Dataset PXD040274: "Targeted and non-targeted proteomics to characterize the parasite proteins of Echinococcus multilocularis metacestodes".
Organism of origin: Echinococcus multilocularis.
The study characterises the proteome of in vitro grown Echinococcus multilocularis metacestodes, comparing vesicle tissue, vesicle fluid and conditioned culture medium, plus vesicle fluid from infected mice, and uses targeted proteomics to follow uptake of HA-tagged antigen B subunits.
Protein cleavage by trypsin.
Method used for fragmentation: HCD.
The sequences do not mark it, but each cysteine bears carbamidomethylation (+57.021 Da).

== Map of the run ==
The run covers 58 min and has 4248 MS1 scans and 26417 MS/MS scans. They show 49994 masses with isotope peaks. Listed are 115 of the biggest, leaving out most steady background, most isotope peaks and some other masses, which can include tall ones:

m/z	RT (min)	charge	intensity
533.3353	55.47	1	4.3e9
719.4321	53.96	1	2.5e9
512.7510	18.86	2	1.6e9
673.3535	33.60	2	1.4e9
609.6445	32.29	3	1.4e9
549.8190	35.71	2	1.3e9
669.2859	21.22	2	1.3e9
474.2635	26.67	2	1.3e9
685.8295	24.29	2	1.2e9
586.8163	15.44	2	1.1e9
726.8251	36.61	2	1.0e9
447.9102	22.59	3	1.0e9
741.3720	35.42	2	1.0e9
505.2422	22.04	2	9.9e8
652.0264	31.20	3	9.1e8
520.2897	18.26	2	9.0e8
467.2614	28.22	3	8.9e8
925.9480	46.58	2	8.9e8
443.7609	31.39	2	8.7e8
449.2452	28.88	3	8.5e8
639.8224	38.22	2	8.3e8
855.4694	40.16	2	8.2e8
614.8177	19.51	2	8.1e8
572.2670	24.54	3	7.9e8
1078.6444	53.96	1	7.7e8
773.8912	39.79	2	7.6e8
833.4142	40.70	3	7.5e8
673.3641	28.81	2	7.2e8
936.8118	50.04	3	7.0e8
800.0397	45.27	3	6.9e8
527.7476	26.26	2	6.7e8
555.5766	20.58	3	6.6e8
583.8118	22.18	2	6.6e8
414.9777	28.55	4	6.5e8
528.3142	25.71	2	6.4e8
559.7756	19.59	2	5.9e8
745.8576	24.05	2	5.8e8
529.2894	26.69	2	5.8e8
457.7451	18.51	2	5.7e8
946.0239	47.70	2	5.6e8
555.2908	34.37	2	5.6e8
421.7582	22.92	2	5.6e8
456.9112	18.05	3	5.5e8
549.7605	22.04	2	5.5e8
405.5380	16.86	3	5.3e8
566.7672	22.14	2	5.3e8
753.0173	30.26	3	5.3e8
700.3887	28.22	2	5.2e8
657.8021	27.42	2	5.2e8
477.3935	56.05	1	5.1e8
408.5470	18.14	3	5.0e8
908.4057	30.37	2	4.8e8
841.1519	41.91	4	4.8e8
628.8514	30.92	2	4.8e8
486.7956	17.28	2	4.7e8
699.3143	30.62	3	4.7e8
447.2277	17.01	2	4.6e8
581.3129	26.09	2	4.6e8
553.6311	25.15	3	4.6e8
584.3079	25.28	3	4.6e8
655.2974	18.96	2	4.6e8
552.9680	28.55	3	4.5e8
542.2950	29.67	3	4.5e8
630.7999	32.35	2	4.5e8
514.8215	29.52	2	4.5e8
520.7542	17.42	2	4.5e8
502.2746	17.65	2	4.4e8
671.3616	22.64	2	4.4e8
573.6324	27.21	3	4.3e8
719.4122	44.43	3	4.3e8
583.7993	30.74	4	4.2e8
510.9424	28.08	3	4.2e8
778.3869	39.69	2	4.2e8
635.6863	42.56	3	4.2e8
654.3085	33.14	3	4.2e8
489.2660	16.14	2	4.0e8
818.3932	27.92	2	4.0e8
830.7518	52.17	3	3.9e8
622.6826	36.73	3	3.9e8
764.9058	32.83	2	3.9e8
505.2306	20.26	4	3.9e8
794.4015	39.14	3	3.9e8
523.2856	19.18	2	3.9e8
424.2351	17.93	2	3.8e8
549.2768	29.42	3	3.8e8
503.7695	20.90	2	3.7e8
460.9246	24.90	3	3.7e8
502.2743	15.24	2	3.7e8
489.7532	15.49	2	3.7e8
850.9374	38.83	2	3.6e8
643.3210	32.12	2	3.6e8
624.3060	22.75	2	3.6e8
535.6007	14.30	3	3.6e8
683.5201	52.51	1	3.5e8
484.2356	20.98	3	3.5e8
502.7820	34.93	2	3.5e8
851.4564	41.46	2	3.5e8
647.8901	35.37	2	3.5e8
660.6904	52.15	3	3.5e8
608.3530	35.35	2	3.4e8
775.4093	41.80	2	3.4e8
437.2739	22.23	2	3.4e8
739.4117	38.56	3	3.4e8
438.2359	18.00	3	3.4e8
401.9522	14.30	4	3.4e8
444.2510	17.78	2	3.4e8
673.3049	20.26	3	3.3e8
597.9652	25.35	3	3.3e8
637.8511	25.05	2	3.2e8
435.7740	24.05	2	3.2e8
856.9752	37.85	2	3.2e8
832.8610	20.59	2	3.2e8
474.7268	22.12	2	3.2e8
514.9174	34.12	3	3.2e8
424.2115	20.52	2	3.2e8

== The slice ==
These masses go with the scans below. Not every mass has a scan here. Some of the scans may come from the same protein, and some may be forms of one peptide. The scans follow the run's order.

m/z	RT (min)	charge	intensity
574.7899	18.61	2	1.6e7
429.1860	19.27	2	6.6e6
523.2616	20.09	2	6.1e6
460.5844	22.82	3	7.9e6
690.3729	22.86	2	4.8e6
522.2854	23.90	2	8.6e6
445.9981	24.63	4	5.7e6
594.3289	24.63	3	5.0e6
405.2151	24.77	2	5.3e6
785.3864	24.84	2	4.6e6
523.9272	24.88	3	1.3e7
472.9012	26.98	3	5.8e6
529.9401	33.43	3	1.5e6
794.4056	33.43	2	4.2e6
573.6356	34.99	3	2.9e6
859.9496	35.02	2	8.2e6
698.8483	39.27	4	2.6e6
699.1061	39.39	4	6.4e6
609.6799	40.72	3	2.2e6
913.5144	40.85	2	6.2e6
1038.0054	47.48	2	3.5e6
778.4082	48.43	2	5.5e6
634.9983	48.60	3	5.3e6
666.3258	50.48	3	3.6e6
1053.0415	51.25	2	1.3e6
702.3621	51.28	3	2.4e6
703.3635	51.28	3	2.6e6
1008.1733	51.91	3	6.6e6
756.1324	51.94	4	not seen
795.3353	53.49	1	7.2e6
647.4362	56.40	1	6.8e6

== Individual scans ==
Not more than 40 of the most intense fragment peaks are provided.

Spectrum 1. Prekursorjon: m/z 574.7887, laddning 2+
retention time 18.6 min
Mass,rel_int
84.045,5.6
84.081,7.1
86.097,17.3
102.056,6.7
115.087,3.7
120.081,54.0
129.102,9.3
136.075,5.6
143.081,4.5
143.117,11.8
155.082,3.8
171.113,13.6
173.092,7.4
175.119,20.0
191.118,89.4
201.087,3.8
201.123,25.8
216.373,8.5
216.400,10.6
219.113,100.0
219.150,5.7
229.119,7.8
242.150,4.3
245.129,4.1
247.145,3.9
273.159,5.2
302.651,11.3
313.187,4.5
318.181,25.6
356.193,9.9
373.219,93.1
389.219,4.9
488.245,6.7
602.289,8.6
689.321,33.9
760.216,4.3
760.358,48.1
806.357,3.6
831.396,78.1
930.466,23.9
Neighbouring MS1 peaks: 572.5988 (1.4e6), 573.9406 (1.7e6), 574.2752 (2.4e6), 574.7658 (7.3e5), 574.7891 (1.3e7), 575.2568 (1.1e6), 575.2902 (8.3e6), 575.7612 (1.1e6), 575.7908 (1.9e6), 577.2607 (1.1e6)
Ranking:
1) AFVAASNDPTR (near certain)
Source protein: glutamate synthase (NADH) (A0A068Y3C2)
Marked peaks: 115.087 -> AA-CO internal | 120.081 -> imm. F | 143.081 -> AA internal | 143.117 -> VA-CO internal | 171.113 -> VA internal | 175.119 -> y1 | 191.118 -> a2 | 219.113 -> b2 | 219.150 -> FV-CO internal | 242.150 -> VAA internal | 247.145 -> FV internal | 318.181 -> b3 | 356.193 -> y3-NH3 | 373.219 -> y3 | 389.219 -> b4 | 488.245 -> y4 | 602.289 -> y5 | 689.321 -> y6 | 760.358 -> y7 | 831.396 -> y8 | 930.466 -> y9

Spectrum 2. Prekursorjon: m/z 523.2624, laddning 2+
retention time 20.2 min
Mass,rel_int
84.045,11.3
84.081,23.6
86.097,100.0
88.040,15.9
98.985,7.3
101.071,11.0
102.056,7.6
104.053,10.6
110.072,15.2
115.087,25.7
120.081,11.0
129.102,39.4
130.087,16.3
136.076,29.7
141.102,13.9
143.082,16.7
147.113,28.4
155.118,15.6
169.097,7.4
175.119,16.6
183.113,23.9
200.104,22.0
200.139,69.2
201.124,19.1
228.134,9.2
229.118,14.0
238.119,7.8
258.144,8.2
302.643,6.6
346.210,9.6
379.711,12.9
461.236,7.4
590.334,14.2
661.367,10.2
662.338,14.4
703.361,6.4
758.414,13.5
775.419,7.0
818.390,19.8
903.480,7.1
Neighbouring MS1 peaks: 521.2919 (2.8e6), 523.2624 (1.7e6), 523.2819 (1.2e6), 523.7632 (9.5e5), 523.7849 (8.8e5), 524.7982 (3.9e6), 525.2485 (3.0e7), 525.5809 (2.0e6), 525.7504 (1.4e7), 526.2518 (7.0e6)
Ranking:
1) NIDIEDAQK (near certain)
Source protein: glutamate synthase (NADH) (A0A068Y3C2)
Marked peaks: 84.045 -> imm. E-H2O | 84.081 -> imm. K-NH3 | 86.097 -> imm. L/I | 88.040 -> imm. D | 101.071 -> imm. Q | 102.056 -> imm. E | 129.102 -> y1-H2O | 130.087 -> y1-NH3 | 147.113 -> y1 | 200.139 -> a2 | 228.134 -> b2 | 258.144 -> y2-NH3 | 346.210 -> y3 | 461.236 -> y4 | 703.361 -> y6 | 818.390 -> y7

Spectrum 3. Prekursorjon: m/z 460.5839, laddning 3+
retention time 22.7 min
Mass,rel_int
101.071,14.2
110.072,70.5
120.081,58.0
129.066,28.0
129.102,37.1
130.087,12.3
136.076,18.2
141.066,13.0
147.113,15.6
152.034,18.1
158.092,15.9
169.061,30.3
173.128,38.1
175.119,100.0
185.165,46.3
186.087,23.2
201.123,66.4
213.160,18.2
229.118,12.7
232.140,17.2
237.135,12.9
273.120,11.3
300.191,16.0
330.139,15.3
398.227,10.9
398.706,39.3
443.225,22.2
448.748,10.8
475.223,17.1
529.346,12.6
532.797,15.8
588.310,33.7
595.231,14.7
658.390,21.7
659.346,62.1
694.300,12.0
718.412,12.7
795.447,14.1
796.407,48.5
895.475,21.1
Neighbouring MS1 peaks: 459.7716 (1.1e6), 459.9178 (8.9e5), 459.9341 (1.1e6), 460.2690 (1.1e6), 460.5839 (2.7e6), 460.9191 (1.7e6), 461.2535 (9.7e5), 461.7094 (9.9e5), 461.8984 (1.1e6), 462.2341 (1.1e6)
Ranking:
1) GQSLVVHAINEGR (near certain)
Source protein: glutamate synthase (NADH) (A0A068Y3C2)
Marked peaks: 101.071 -> imm. Q | 110.072 -> imm. H | 158.092 -> a2 | 169.061 -> b2-NH3 | 173.128 -> SL-CO internal | 175.119 -> y1 | 185.165 -> LV-CO internal | 186.087 -> b2 | 201.123 -> SL internal | 213.160 -> LV internal | 232.140 -> y2 | 237.135 -> VH internal | 273.120 -> b3 | 300.191 -> SLV internal | 398.706 -> y7²⁺ | 475.223 -> y4 | 588.310 -> y5 | 659.346 -> y6 | 796.407 -> y7 | 895.475 -> y8

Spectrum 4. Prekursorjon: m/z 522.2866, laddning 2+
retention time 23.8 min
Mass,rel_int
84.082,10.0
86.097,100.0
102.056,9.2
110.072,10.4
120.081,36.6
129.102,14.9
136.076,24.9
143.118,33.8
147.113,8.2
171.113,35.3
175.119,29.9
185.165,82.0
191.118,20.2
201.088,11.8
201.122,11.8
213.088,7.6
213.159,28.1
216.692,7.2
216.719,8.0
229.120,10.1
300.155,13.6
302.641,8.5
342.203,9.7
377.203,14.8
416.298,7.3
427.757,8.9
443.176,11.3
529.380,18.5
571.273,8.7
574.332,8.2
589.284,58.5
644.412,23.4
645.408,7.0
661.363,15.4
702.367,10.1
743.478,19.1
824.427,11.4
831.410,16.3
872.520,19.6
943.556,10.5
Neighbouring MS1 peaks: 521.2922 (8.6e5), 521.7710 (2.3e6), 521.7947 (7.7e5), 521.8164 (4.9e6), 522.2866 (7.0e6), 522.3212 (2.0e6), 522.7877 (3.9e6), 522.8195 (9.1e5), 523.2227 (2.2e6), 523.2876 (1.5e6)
Ranking:
1) LVEIPDTEK (near certain)
Source protein: glutamate synthase (NADH) (A0A068Y3C2)
Marked peaks: 84.082 -> imm. K-NH3 | 86.097 -> imm. L/I | 102.056 -> imm. E | 129.102 -> y1-H2O | 147.113 -> y1 | 185.165 -> a2 | 201.122 -> VE-CO internal | 213.088 -> PD internal | 213.159 -> b2 | 229.120 -> VE internal | 342.203 -> b3 | 377.203 -> y3 | 443.176 -> PDTE internal | 571.273 -> y5-H2O | 589.284 -> y5 | 702.367 -> y6 | 831.410 -> y7
Likely co-fragmented peptide: VAEVDLLKR, charge 2, m/z 521.82; its peaks: 171.113 -> b2 | 175.119 -> y1 | 300.155 -> b3 | 416.298 -> y3 | 529.380 -> y4 | 644.412 -> y5 | 743.478 -> y6 | 872.520 -> y7 | 943.556 -> y8

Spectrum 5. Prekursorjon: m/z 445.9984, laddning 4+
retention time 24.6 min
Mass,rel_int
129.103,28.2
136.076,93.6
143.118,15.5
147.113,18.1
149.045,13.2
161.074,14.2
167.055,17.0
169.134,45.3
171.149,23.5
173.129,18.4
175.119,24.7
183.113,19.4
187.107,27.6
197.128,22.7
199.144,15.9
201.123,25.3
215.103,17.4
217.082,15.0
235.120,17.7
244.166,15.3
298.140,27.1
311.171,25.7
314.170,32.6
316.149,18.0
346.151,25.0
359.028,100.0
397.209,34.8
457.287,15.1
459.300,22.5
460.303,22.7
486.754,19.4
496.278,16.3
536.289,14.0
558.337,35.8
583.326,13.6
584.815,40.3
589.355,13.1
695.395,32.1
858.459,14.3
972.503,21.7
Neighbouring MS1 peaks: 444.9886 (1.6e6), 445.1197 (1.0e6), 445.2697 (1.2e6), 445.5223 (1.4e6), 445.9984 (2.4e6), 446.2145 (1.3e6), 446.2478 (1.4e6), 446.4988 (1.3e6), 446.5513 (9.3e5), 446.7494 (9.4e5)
Ranking:
1) VVDVTVPVNYHTGRPK (near certain)
Source protein: FUS interacting serine arginine rich protein 1 (EmuJ_000710900, A0A068YBJ7)
Marked peaks: 129.103 -> y1-H2O | 136.076 -> imm. Y | 147.113 -> y1 | 171.149 -> a2 | 199.144 -> b2 | 244.166 -> y2 | 298.140 -> DVT-H2O internal | 311.171 -> PVN internal | 314.170 -> b3 | 316.149 -> DVT internal | 457.287 -> y4 | 486.754 -> y8²⁺ | 496.278 -> b5-H2O | 536.289 -> y9²⁺ | 558.337 -> y5 | 584.815 -> y10²⁺ | 695.395 -> y6 | 858.459 -> y7 | 972.503 -> y8

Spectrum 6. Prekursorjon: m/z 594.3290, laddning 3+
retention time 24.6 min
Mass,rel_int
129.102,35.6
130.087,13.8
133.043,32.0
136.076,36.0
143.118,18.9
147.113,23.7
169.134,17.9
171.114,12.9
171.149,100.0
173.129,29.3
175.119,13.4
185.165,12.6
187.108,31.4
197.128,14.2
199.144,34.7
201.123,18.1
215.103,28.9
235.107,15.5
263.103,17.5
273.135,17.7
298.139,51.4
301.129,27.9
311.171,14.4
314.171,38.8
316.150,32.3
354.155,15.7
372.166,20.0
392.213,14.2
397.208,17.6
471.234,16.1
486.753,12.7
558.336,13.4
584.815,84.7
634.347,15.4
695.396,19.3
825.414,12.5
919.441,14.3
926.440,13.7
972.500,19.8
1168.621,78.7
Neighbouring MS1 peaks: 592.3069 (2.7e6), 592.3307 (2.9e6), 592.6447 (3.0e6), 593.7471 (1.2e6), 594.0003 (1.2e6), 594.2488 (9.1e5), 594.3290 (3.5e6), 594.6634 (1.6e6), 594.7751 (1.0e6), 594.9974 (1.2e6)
The same neutral mass as scan 5, in a different charge state and at about the same time. Shared peaks include that scan's b2, b3, y1, y5, y6, y8, y8²⁺ and y10²⁺.
Ranking:
1) VVDVTVPVNYHTGRPK (near certain)
Source protein: FUS interacting serine arginine rich protein 1 (EmuJ_000710900, A0A068YBJ7)
Marked peaks: 129.102 -> y1-H2O | 130.087 -> y1-NH3 | 136.076 -> imm. Y | 147.113 -> y1 | 169.134 -> VP-CO internal | 171.149 -> a2 | 173.129 -> VT-CO internal | 187.108 -> VD-CO internal | 197.128 -> VP internal | 199.144 -> b2 | 201.123 -> VT internal | 215.103 -> VD internal | 273.135 -> YH-CO internal | 298.139 -> DVT-H2O internal | 301.129 -> YH internal | 311.171 -> PVN internal | 314.171 -> b3 | 316.150 -> DVT internal | 486.753 -> y8²⁺ | 558.336 -> y5 | 584.815 -> y10²⁺ | 634.347 -> y11²⁺ | 695.396 -> y6 | 972.500 -> y8 | 1168.621 -> y10

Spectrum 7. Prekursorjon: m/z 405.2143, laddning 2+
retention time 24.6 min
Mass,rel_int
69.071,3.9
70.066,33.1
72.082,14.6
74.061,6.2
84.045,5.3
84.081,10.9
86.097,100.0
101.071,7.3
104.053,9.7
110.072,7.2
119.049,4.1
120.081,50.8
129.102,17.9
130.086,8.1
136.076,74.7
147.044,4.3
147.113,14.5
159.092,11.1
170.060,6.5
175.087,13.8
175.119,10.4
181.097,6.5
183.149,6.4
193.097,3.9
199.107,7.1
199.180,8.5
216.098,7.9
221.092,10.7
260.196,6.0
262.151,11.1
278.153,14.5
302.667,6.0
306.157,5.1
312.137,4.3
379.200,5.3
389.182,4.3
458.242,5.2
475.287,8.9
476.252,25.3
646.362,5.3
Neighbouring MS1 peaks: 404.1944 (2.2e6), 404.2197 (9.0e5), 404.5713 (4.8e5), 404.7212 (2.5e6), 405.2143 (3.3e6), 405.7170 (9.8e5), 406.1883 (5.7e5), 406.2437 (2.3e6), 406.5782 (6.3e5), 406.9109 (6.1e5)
Ranking:
1) YGIPTMK (near certain)
Source protein: glutamate synthase (NADH) (A0A068Y3C2)
Marked peaks: 70.066 -> imm. P | 74.061 -> imm. T | 84.081 -> imm. K-NH3 | 86.097 -> imm. L/I | 104.053 -> imm. M | 129.102 -> y1-H2O | 130.086 -> y1-NH3 | 136.076 -> imm. Y | 147.113 -> y1 | 181.097 -> PT-H2O internal | 193.097 -> a2 | 199.107 -> PT internal | 221.092 -> b2 | 278.153 -> y2 | 379.200 -> y3 | 458.242 -> y4-H2O | 476.252 -> y4 | 646.362 -> y6

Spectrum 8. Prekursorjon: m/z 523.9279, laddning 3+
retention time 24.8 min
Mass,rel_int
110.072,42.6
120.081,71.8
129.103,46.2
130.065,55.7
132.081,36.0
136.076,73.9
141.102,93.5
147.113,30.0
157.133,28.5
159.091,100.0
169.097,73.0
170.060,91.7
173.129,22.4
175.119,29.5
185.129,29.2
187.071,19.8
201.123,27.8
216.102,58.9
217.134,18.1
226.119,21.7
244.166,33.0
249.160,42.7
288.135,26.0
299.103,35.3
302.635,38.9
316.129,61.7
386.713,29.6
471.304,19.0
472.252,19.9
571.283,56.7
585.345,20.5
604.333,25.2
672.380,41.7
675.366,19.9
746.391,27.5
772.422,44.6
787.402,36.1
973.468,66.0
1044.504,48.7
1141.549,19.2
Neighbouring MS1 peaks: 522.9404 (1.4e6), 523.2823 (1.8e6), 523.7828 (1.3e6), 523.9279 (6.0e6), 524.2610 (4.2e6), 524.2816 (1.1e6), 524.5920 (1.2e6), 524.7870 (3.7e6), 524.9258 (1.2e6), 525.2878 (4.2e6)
Ranking:
1) WELPAGEDSNARPK (near certain)
Source protein: glutamate synthase (NADH) (A0A068Y3C2)
Marked peaks: 129.103 -> y1-H2O | 147.113 -> y1 | 159.091 -> imm. W | 226.119 -> PAG internal | 244.166 -> y2 | 288.135 -> a2 | 316.129 -> b2 | 471.304 -> y4 | 571.283 -> y11²⁺ | 585.345 -> y5 | 672.380 -> y6 | 787.402 -> y7 | 973.468 -> y9 | 1044.504 -> y10 | 1141.549 -> y11

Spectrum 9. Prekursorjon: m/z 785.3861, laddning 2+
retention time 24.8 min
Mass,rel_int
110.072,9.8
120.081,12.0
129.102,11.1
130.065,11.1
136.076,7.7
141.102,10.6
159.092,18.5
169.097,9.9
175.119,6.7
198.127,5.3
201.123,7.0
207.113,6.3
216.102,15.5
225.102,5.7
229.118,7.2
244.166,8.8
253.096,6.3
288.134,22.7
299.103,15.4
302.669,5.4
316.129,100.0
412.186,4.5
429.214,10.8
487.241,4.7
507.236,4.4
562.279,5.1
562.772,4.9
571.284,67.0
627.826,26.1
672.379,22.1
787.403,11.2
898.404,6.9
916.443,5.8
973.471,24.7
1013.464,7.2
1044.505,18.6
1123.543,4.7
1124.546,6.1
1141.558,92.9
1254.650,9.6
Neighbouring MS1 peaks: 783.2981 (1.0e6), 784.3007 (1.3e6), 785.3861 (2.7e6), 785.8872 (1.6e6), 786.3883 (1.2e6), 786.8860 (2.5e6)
The same neutral mass as scan 8, at another charge and at about the same time. Recurring here: scan 8's b2, y2, y6, y7, y9, y10, y11 and y11²⁺.
Ranking:
1) WELPAGEDSNARPK (near certain)
Source protein: glutamate synthase (NADH) (A0A068Y3C2)
Marked peaks: 129.102 -> y1-H2O | 141.102 -> PA-CO internal | 159.092 -> imm. W | 169.097 -> PA internal | 244.166 -> y2 | 288.134 -> a2 | 316.129 -> b2 | 429.214 -> b3 | 487.241 -> y9²⁺ | 562.279 -> y11-H2O²⁺ | 562.772 -> y11-NH3²⁺ | 571.284 -> y11²⁺ | 627.826 -> y12²⁺ | 672.379 -> y6 | 787.403 -> y7 | 898.404 -> b8 | 916.443 -> y8 | 973.471 -> y9 | 1044.505 -> y10 | 1123.543 -> y11-H2O | 1124.546 -> y11-H2O+i | 1141.558 -> y11 | 1254.650 -> y12

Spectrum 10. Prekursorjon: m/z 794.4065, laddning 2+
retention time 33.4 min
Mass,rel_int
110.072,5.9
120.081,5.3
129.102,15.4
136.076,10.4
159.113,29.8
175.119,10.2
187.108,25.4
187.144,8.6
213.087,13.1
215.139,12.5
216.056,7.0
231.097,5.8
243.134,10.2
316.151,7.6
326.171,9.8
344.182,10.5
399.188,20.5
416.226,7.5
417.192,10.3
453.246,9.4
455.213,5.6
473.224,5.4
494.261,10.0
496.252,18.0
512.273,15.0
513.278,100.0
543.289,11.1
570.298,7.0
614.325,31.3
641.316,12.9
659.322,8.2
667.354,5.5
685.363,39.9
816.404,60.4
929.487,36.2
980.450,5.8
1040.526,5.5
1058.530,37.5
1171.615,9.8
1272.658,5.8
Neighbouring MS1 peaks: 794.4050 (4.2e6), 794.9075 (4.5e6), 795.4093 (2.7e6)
Ranking:
1) SVETLEIMATPPGSR (near certain)
Source protein: glutamate synthase (NADH) (A0A068Y3C2)
Marked peaks: 159.113 -> a2 | 175.119 -> y1 | 187.108 -> b2 | 187.144 -> TL-CO internal | 213.087 -> ET-H2O internal | 215.139 -> TL internal | 231.097 -> ET internal | 243.134 -> LE internal | 316.151 -> b3 | 326.171 -> ETL-H2O internal | 344.182 -> ETL internal | 399.188 -> b4-H2O | 416.226 -> y4 | 473.224 -> ETLE internal | 496.252 -> y5-NH3 | 512.273 -> b5-H2O | 513.278 -> y5 | 614.325 -> y6 | 641.316 -> b6-H2O | 659.322 -> b6 | 667.354 -> y7-H2O | 685.363 -> y7 | 816.404 -> y8 | 929.487 -> y9 | 1040.526 -> y10-H2O | 1058.530 -> y10 | 1171.615 -> y11 | 1272.658 -> y12

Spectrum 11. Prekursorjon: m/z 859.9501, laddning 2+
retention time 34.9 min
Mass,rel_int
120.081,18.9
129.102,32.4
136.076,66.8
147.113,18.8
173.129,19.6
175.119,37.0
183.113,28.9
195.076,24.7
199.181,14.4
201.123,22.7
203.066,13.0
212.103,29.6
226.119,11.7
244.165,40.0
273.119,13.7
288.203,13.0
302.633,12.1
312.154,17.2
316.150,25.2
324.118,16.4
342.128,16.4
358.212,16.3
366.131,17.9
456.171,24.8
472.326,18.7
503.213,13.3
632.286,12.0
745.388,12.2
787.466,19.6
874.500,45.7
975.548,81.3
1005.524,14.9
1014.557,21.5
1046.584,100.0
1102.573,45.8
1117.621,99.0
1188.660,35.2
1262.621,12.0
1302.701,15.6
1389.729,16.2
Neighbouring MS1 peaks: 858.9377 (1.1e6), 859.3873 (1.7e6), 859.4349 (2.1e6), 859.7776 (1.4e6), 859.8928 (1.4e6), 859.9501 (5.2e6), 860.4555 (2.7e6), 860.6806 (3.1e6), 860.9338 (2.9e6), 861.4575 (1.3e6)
Ranking:
1) VTESNAAATSSVEALLR (near certain)
Source protein: glutamate synthase (NADH) (A0A068Y3C2)
Marked peaks: 173.129 -> a2 | 175.119 -> y1 | 183.113 -> b2-H2O | 201.123 -> b2 | 273.119 -> SNA internal | 288.203 -> y2 | 312.154 -> b3-H2O | 316.150 -> SVE internal | 472.326 -> y4 | 787.466 -> y7 | 874.500 -> y8 | 975.548 -> y9 | 1046.584 -> y10 | 1117.621 -> y11 | 1188.660 -> y12 | 1302.701 -> y13 | 1389.729 -> y14

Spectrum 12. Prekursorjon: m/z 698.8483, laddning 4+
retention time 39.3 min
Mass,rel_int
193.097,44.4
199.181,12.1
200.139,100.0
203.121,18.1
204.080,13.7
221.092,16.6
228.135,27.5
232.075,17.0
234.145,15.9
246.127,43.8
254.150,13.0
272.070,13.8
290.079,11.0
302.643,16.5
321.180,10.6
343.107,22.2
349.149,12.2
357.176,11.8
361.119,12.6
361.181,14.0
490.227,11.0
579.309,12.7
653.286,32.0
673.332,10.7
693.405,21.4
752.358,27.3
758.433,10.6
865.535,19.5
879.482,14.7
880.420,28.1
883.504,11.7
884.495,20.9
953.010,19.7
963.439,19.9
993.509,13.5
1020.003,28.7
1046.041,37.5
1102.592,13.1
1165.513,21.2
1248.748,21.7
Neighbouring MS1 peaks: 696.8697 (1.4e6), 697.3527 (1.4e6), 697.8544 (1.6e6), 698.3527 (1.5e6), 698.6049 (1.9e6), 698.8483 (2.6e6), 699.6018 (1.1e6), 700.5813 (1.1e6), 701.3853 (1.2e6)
Ranking:
1) NIECAIGEFGWEHGLNVPRPLPASK picked at isotope +1 (very likely)
Source protein: glutamate synthase (NADH) (A0A068Y3C2)
Marked peaks: 200.139 -> a2 | 228.135 -> b2 | 234.145 -> y2 | 343.107 -> ECA-H2O internal | 357.176 -> b3 | 361.119 -> ECA internal | 693.405 -> y13²⁺ | 865.535 -> y8 | 879.482 -> y16²⁺ | 953.010 -> y17²⁺ | 1046.041 -> y19²⁺ | 1102.592 -> y20²⁺ | 1248.748 -> y12

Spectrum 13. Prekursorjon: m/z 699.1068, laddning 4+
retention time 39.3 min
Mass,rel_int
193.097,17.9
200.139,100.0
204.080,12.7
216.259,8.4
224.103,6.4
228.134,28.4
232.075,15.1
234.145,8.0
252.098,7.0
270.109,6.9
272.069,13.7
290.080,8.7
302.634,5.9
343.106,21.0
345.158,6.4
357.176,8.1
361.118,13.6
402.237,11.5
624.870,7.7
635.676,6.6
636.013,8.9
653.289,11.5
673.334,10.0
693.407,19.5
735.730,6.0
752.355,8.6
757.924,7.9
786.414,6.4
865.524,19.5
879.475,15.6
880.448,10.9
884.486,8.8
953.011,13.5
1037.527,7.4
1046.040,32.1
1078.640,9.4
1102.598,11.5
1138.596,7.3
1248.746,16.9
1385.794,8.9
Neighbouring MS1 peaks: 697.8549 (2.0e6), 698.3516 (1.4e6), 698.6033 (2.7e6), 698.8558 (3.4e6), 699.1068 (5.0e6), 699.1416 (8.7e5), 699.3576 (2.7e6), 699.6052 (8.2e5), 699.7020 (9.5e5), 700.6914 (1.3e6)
Ranking:
1) NIECAIGEFGWEHGLNVPRPLPASK picked at isotope +2 (near certain)
Source protein: glutamate synthase (NADH) (A0A068Y3C2)
Marked peaks: 200.139 -> a2 | 204.080 -> CA-CO internal | 228.134 -> b2 | 232.075 -> CA internal | 234.145 -> y2 | 272.069 -> EC-H2O internal | 290.080 -> EC internal | 343.106 -> ECA-H2O internal | 345.158 -> CAI internal | 357.176 -> b3 | 361.118 -> ECA internal | 402.237 -> y4 | 624.870 -> y12²⁺ | 635.676 -> y17³⁺ | 636.013 -> y17³⁺+i | 693.407 -> y13²⁺ | 757.924 -> y14²⁺ | 865.524 -> y8 | 879.475 -> y16²⁺ | 953.011 -> y17²⁺ | 1037.527 -> y19-NH3²⁺ | 1046.040 -> y19²⁺ | 1078.640 -> y10 | 1102.598 -> y20²⁺ | 1248.746 -> y12 | 1385.794 -> y13

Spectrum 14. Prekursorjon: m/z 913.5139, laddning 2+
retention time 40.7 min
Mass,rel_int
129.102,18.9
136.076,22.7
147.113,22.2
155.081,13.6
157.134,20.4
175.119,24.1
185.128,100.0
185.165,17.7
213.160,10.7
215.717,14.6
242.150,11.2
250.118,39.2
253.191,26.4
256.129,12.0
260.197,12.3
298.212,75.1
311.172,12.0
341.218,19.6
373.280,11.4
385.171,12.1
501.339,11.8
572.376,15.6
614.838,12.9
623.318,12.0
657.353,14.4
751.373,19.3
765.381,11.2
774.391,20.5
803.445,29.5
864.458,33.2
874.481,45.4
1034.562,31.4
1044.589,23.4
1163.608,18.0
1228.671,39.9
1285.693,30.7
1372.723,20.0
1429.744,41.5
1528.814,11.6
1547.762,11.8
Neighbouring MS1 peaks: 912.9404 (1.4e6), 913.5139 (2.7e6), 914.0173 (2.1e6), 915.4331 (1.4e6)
Ranking:
1) IAIVGSGPSGLACAAQLIK (near certain)
Source protein: glutamate synthase (NADH) (A0A068Y3C2)
Marked peaks: 129.102 -> y1-H2O | 147.113 -> y1 | 155.081 -> GP internal | 157.134 -> a2 | 185.128 -> b2 | 185.165 -> IV-CO internal | 213.160 -> IV internal | 242.150 -> QL internal | 260.197 -> y2 | 298.212 -> b3 | 341.218 -> AIVG internal | 373.280 -> y3 | 501.339 -> y4 | 572.376 -> y5 | 614.838 -> y12²⁺ | 803.445 -> y7 | 874.481 -> y8 | 1044.589 -> y10 | 1228.671 -> y12 | 1285.693 -> y13 | 1372.723 -> y14 | 1429.744 -> y15 | 1528.814 -> y16
Likely co-fragmented peptide: NYPGTEEGIIQSFVDR, charge 2, m/z 912.94; its peaks: 175.119 -> y1 | 623.318 -> y5 | 751.373 -> y6 | 864.458 -> y7 | 1034.562 -> y9 | 1163.608 -> y10 | 1547.762 -> y14

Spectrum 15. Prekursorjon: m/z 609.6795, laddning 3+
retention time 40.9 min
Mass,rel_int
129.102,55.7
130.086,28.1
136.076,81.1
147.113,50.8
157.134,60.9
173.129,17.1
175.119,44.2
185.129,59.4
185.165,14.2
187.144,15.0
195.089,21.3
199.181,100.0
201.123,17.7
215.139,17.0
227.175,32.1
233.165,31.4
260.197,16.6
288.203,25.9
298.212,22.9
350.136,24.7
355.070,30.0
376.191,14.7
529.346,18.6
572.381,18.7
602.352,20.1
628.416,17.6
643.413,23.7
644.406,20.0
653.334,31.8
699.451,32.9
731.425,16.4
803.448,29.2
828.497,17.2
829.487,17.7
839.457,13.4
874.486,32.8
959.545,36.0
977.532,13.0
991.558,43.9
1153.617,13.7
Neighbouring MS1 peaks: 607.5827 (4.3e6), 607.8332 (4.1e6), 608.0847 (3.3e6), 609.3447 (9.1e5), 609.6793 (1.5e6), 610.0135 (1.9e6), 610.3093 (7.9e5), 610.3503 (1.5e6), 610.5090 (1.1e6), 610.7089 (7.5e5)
Ranking:
1) IAIVGSGPSGLACAAQLIK picked at isotope +1 (near certain)
Source protein: glutamate synthase (NADH) (A0A068Y3C2)
Marked peaks: 129.102 -> y1-H2O | 130.086 -> y1-NH3 | 147.113 -> y1 | 157.134 -> a2 | 185.129 -> b2 | 187.144 -> y3²⁺ | 260.197 -> y2 | 298.212 -> b3 | 572.381 -> y5 | 643.413 -> y6 | 803.448 -> y7 | 839.457 -> b10 | 874.486 -> y8

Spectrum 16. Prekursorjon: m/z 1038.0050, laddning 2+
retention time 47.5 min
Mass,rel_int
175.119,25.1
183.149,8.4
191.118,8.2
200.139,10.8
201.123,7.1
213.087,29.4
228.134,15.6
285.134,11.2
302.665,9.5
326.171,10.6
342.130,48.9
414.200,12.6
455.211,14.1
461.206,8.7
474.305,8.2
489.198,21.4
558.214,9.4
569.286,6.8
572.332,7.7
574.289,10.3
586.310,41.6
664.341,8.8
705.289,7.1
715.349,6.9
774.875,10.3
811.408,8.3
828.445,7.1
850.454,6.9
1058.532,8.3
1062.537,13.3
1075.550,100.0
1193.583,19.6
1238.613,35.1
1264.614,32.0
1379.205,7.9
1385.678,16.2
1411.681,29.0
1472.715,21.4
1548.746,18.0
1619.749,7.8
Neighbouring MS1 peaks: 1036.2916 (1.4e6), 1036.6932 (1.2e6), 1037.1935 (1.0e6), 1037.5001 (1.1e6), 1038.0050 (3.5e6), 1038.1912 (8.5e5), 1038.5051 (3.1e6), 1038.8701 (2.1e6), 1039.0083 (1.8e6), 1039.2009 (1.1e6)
Ranking:
1) NLEGIHFAMSFLEPWQR (very likely)
Source protein: glutamate synthase (NADH) (A0A068Y3C2)
Marked peaks: 175.119 -> y1 | 200.139 -> a2 | 228.134 -> b2 | 285.134 -> HF internal | 414.200 -> b4 | 569.286 -> y4-NH3 | 586.310 -> y4 | 664.341 -> b6 | 715.349 -> y5 | 774.875 -> y12²⁺ | 811.408 -> b7 | 1062.537 -> y8 | 1193.583 -> y9 | 1264.614 -> y10 | 1411.681 -> y11 | 1548.746 -> y12

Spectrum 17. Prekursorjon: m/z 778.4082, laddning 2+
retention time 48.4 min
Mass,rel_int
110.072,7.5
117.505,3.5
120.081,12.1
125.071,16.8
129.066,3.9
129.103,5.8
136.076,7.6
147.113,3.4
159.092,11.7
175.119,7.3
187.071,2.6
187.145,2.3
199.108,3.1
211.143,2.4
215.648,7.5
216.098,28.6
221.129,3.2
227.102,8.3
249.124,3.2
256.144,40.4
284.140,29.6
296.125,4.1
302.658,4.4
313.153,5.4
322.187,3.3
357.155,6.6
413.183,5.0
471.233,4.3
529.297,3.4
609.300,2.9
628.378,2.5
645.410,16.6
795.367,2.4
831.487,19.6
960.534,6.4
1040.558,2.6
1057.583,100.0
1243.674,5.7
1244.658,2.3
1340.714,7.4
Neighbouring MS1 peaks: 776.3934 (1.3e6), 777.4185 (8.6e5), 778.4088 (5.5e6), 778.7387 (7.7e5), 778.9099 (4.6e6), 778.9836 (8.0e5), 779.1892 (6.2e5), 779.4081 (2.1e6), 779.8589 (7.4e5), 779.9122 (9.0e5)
Ranking:
1) TNPWPEWPLIFR (near certain)
Source protein: glutamate synthase (NADH) (A0A068Y3C2)
Marked peaks: 120.081 -> imm. F | 159.092 -> imm. W | 175.119 -> y1 | 199.108 -> PE-CO internal | 211.143 -> PL internal | 216.098 -> b2 | 227.102 -> PE internal | 256.144 -> PW-CO internal | 284.140 -> PW internal | 296.125 -> b3-NH3 | 313.153 -> b3 | 322.187 -> y2 | 413.183 -> WPE internal | 529.297 -> y8²⁺ | 628.378 -> y5-NH3 | 645.410 -> y5 | 831.487 -> y6 | 960.534 -> y7 | 1040.558 -> y8-NH3 | 1057.583 -> y8 | 1243.674 -> y9 | 1340.714 -> y10

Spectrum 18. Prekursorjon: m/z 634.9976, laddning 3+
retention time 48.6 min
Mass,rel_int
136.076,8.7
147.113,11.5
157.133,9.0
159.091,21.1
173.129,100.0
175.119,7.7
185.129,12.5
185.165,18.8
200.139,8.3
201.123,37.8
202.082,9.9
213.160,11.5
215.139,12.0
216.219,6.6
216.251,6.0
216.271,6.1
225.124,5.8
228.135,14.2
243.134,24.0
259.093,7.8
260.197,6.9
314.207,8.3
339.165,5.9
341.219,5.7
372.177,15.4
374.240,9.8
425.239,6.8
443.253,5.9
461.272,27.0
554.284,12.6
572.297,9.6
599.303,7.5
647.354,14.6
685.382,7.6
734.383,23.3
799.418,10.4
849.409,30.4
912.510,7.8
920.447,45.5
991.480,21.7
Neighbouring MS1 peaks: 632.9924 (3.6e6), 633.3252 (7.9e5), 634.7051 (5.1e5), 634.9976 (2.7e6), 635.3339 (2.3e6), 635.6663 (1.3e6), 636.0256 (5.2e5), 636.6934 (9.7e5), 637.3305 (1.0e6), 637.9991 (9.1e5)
Ranking:
1) SILEELNLAADSWSNIK (near certain)
Source protein: glutamate synthase (NADH) (A0A068Y3C2)
Marked peaks: 147.113 -> y1 | 157.133 -> LA-CO internal | 159.091 -> imm. W | 173.129 -> a2 | 185.129 -> LA internal | 200.139 -> LN-CO internal | 201.123 -> b2 | 202.082 -> SN internal | 215.139 -> LE-CO internal | 225.124 -> LE-H2O internal | 228.135 -> LN internal | 243.134 -> LE internal | 259.093 -> EE internal | 260.197 -> y2 | 314.207 -> b3 | 341.219 -> LNL internal | 372.177 -> LEE internal | 374.240 -> y3 | 425.239 -> b4-H2O | 443.253 -> b4 | 461.272 -> y4 | 554.284 -> b5-H2O | 572.297 -> b5 | 647.354 -> y5 | 685.382 -> b6 | 734.383 -> y6 | 799.418 -> b7 | 849.409 -> y7 | 912.510 -> b8 | 920.447 -> y8 | 991.480 -> y9

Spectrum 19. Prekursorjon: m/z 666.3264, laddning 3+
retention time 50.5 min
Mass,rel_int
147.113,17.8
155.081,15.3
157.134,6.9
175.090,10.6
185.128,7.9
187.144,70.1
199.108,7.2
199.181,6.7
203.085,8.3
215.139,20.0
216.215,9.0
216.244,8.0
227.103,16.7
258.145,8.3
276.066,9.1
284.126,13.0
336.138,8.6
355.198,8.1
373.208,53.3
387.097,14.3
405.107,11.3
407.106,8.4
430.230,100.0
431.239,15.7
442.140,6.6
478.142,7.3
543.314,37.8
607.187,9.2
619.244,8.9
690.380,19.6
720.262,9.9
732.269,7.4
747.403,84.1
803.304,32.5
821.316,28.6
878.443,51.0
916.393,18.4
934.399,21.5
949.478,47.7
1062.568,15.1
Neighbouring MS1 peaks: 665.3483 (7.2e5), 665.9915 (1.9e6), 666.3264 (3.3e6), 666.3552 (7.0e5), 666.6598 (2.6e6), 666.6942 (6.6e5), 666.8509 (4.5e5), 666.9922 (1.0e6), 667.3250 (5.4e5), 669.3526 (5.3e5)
Ranking:
1) TIECDMALLAMGFLGPEK picked at isotope +1 (near certain)
Source protein: glutamate synthase (NADH) (A0A068Y3C2)
Marked peaks: 147.113 -> y1 | 155.081 -> GP internal | 157.134 -> AL-CO internal | 175.090 -> MA-CO internal | 185.128 -> AL internal | 187.144 -> a2 | 199.108 -> PE-CO internal | 203.085 -> MA internal | 215.139 -> b2 | 227.103 -> PE internal | 258.145 -> y2-H2O | 276.066 -> CD internal | 284.126 -> GPE internal | 336.138 -> MGF internal | 355.198 -> y3-H2O | 373.208 -> y3 | 387.097 -> ECD-H2O internal | 405.107 -> ECD internal | 407.106 -> CDM internal | 430.230 -> y4 | 478.142 -> CDMA internal | 543.314 -> y5 | 619.244 -> b5 | 690.380 -> y6 | 732.269 -> b6-H2O | 747.403 -> y7 | 803.304 -> b7-H2O | 821.316 -> b7 | 878.443 -> y8 | 916.393 -> b8-H2O | 934.399 -> b8 | 949.478 -> y9 | 1062.568 -> y10

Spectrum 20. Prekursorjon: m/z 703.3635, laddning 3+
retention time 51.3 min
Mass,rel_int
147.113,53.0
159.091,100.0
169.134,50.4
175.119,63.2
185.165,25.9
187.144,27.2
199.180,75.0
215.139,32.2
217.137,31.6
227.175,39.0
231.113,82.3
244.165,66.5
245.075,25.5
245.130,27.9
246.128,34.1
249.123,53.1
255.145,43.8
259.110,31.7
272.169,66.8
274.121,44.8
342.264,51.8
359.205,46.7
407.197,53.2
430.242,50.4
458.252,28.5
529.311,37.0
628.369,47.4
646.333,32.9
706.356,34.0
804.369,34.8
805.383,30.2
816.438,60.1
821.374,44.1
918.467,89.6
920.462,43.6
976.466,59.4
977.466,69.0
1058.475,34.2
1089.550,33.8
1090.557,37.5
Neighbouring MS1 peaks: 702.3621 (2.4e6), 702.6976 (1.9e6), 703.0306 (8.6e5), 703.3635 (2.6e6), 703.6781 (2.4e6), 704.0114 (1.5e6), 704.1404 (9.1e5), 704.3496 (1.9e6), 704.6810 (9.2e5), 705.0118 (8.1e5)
Ranking:
1) LLEDFDAIVLCLGSTWPR picked at isotope +3 (near certain)
Source protein: glutamate synthase (NADH) (A0A068Y3C2)
Marked peaks: 159.091 -> imm. W | 175.119 -> y1 | 199.180 -> a2 | 227.175 -> b2 | 255.145 -> y2-NH3 | 272.169 -> y2 | 458.252 -> y3 | 646.333 -> y5 | 804.369 -> b7 | 816.438 -> y7 | 976.466 -> y8 | 977.466 -> y8+i | 1089.550 -> y9 | 1090.557 -> y9+i

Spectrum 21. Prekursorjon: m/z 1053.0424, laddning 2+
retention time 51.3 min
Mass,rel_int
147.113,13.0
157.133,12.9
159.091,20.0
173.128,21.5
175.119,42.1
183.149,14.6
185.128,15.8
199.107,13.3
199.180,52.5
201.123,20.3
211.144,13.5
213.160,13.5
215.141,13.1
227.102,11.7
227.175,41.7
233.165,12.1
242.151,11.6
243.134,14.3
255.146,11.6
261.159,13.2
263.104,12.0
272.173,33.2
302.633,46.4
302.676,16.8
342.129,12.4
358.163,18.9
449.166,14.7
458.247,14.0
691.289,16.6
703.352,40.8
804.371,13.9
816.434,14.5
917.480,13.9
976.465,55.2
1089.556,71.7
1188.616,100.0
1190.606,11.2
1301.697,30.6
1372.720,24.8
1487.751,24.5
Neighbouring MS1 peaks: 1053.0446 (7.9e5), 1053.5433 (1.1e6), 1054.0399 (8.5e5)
Ranking:
1) LLEDFDAIVLCLGSTWPR (near certain)
Source protein: glutamate synthase (NADH) (A0A068Y3C2)
Marked peaks: 157.133 -> AI-CO internal | 159.091 -> imm. W | 175.119 -> y1 | 185.128 -> AI internal | 199.180 -> a2 | 213.160 -> IV internal | 215.141 -> LE-CO internal | 227.175 -> b2 | 243.134 -> LE internal | 255.146 -> y2-NH3 | 263.104 -> DF internal | 272.173 -> y2 | 358.163 -> LED internal | 449.166 -> DFDA internal | 458.247 -> y3 | 703.352 -> y6 | 804.371 -> b7 | 816.434 -> y7 | 976.465 -> y8 | 1089.556 -> y9 | 1188.616 -> y10 | 1301.697 -> y11 | 1372.720 -> y12 | 1487.751 -> y13

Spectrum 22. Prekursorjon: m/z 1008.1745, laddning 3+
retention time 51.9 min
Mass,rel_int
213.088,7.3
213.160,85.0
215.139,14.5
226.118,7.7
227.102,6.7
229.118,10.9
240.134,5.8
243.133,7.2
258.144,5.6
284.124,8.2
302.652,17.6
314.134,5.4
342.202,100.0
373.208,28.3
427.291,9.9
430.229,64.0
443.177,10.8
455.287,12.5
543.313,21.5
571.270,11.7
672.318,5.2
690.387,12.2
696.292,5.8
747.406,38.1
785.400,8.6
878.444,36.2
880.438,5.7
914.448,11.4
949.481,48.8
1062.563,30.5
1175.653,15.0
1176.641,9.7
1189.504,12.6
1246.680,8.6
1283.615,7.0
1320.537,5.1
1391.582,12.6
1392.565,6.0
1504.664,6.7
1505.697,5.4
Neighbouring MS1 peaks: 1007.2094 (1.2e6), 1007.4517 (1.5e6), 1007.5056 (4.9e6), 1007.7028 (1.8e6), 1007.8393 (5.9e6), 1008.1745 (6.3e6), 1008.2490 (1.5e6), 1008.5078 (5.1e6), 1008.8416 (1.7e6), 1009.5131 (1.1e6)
Ranking:
1) LVEIPDTEKTIECDMALLAMGFLGPEK picked at isotope +2 (near certain)
Source protein: glutamate synthase (NADH) (A0A068Y3C2)
Marked peaks: 213.088 -> PD internal | 213.160 -> b2 | 215.139 -> TI internal | 227.102 -> PE internal | 229.118 -> VE internal | 243.133 -> EI internal | 258.144 -> y2-H2O | 284.124 -> GPE internal | 314.134 -> PDT internal | 342.202 -> b3 | 373.208 -> y3 | 427.291 -> a4 | 430.229 -> y4 | 443.177 -> PDTE internal | 455.287 -> b4 | 543.313 -> y5 | 571.270 -> PDTEK internal | 672.318 -> PDTEKT internal | 690.387 -> y6 | 747.406 -> y7 | 878.444 -> y8 | 949.481 -> y9 | 1062.563 -> y10 | 1175.653 -> y11 | 1246.680 -> y12 | 1283.615 -> y23²⁺

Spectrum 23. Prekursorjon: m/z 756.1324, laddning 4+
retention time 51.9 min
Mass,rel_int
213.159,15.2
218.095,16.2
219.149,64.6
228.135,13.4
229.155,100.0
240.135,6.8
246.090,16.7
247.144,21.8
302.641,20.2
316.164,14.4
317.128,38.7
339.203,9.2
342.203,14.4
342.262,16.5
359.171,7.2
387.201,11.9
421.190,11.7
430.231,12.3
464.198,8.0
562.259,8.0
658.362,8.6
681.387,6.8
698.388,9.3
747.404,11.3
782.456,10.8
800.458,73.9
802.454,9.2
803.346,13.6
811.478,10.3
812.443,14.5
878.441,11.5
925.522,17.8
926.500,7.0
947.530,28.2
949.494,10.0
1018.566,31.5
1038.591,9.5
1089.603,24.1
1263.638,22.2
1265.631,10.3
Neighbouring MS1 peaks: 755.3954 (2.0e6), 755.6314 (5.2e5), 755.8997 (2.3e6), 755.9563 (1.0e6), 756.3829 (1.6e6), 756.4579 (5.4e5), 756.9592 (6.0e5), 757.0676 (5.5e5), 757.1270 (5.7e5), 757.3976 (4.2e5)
Ranking:
1) LVEIPDTEKTIECDMALLAMGFLGPEK picked at isotope +1 (toss-up)
Source protein: glutamate synthase (NADH) (A0A068Y3C2), if the peptide is right
Marked peaks: 213.159 -> b2 | 342.203 -> b3 | 430.231 -> y4 | 747.404 -> y7 | 878.441 -> y8

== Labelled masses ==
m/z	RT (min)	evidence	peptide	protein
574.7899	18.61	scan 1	AFVAASNDPTR	glutamate synthase (NADH) (A0A068Y3C2)
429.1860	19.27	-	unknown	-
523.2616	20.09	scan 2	NIDIEDAQK	glutamate synthase (NADH) (A0A068Y3C2)
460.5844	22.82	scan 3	GQSLVVHAINEGR	glutamate synthase (NADH) (A0A068Y3C2)
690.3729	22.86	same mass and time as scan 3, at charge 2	GQSLVVHAINEGR	glutamate synthase (NADH) (A0A068Y3C2)
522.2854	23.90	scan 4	LVEIPDTEK	glutamate synthase (NADH) (A0A068Y3C2)
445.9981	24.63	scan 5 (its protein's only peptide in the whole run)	VVDVTVPVNYHTGRPK	FUS interacting serine arginine rich protein 1 (A0A068YBJ7) (rests on one peptide)
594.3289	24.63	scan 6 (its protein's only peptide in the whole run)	VVDVTVPVNYHTGRPK	FUS interacting serine arginine rich protein 1 (A0A068YBJ7) (rests on one peptide)
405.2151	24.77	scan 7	YGIPTMK	glutamate synthase (NADH) (A0A068Y3C2)
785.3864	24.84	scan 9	WELPAGEDSNARPK	glutamate synthase (NADH) (A0A068Y3C2)
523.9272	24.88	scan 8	WELPAGEDSNARPK	glutamate synthase (NADH) (A0A068Y3C2)
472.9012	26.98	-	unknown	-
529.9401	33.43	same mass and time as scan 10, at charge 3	SVETLEIMATPPGSR	glutamate synthase (NADH) (A0A068Y3C2)
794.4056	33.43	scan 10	SVETLEIMATPPGSR	glutamate synthase (NADH) (A0A068Y3C2)
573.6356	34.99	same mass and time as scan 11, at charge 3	VTESNAAATSSVEALLR	glutamate synthase (NADH) (A0A068Y3C2)
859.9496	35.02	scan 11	VTESNAAATSSVEALLR	glutamate synthase (NADH) (A0A068Y3C2)
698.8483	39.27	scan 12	NIECAIGEFGWEHGLNVPRPLPASK picked at isotope +1	glutamate synthase (NADH) (A0A068Y3C2)
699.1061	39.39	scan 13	NIECAIGEFGWEHGLNVPRPLPASK picked at isotope +2	glutamate synthase (NADH) (A0A068Y3C2)
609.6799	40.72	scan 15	IAIVGSGPSGLACAAQLIK picked at isotope +1	glutamate synthase (NADH) (A0A068Y3C2)
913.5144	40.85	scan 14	IAIVGSGPSGLACAAQLIK	glutamate synthase (NADH) (A0A068Y3C2)
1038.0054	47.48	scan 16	NLEGIHFAMSFLEPWQR	glutamate synthase (NADH) (A0A068Y3C2)
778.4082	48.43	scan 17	TNPWPEWPLIFR	glutamate synthase (NADH) (A0A068Y3C2)
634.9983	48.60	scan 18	SILEELNLAADSWSNIK	glutamate synthase (NADH) (A0A068Y3C2)
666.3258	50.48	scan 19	TIECDMALLAMGFLGPEK picked at isotope +1	glutamate synthase (NADH) (A0A068Y3C2)
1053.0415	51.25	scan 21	LLEDFDAIVLCLGSTWPR	glutamate synthase (NADH) (A0A068Y3C2)
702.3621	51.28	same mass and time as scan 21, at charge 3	LLEDFDAIVLCLGSTWPR	glutamate synthase (NADH) (A0A068Y3C2)
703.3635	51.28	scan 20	LLEDFDAIVLCLGSTWPR picked at isotope +3	glutamate synthase (NADH) (A0A068Y3C2)
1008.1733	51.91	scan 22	LVEIPDTEKTIECDMALLAMGFLGPEK picked at isotope +2	glutamate synthase (NADH) (A0A068Y3C2)
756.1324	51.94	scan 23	LVEIPDTEKTIECDMALLAMGFLGPEK picked at isotope +1 (uncertain)	glutamate synthase (NADH) (A0A068Y3C2), if the peptide is right
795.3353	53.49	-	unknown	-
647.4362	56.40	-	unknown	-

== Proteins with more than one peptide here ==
- Scans 1, 2, 3, 4, 7, 8, 9, 10, 11, 12, 13, 14, 15, 16, 17, 18, 19, 20, 21 and 22: 16 peptides of glutamate synthase (NADH) (A0A068Y3C2). These scans cover residues 1666-1674, 1808-1832, 1838-1856, 1876-1882, 1934-1951, 1959-1975, 1980-1996, 2036-2050, 2054-2065, 2090-2100, 2111-2168 and 2190-2202 of its 2234 residues. Scan 23 may belong here too.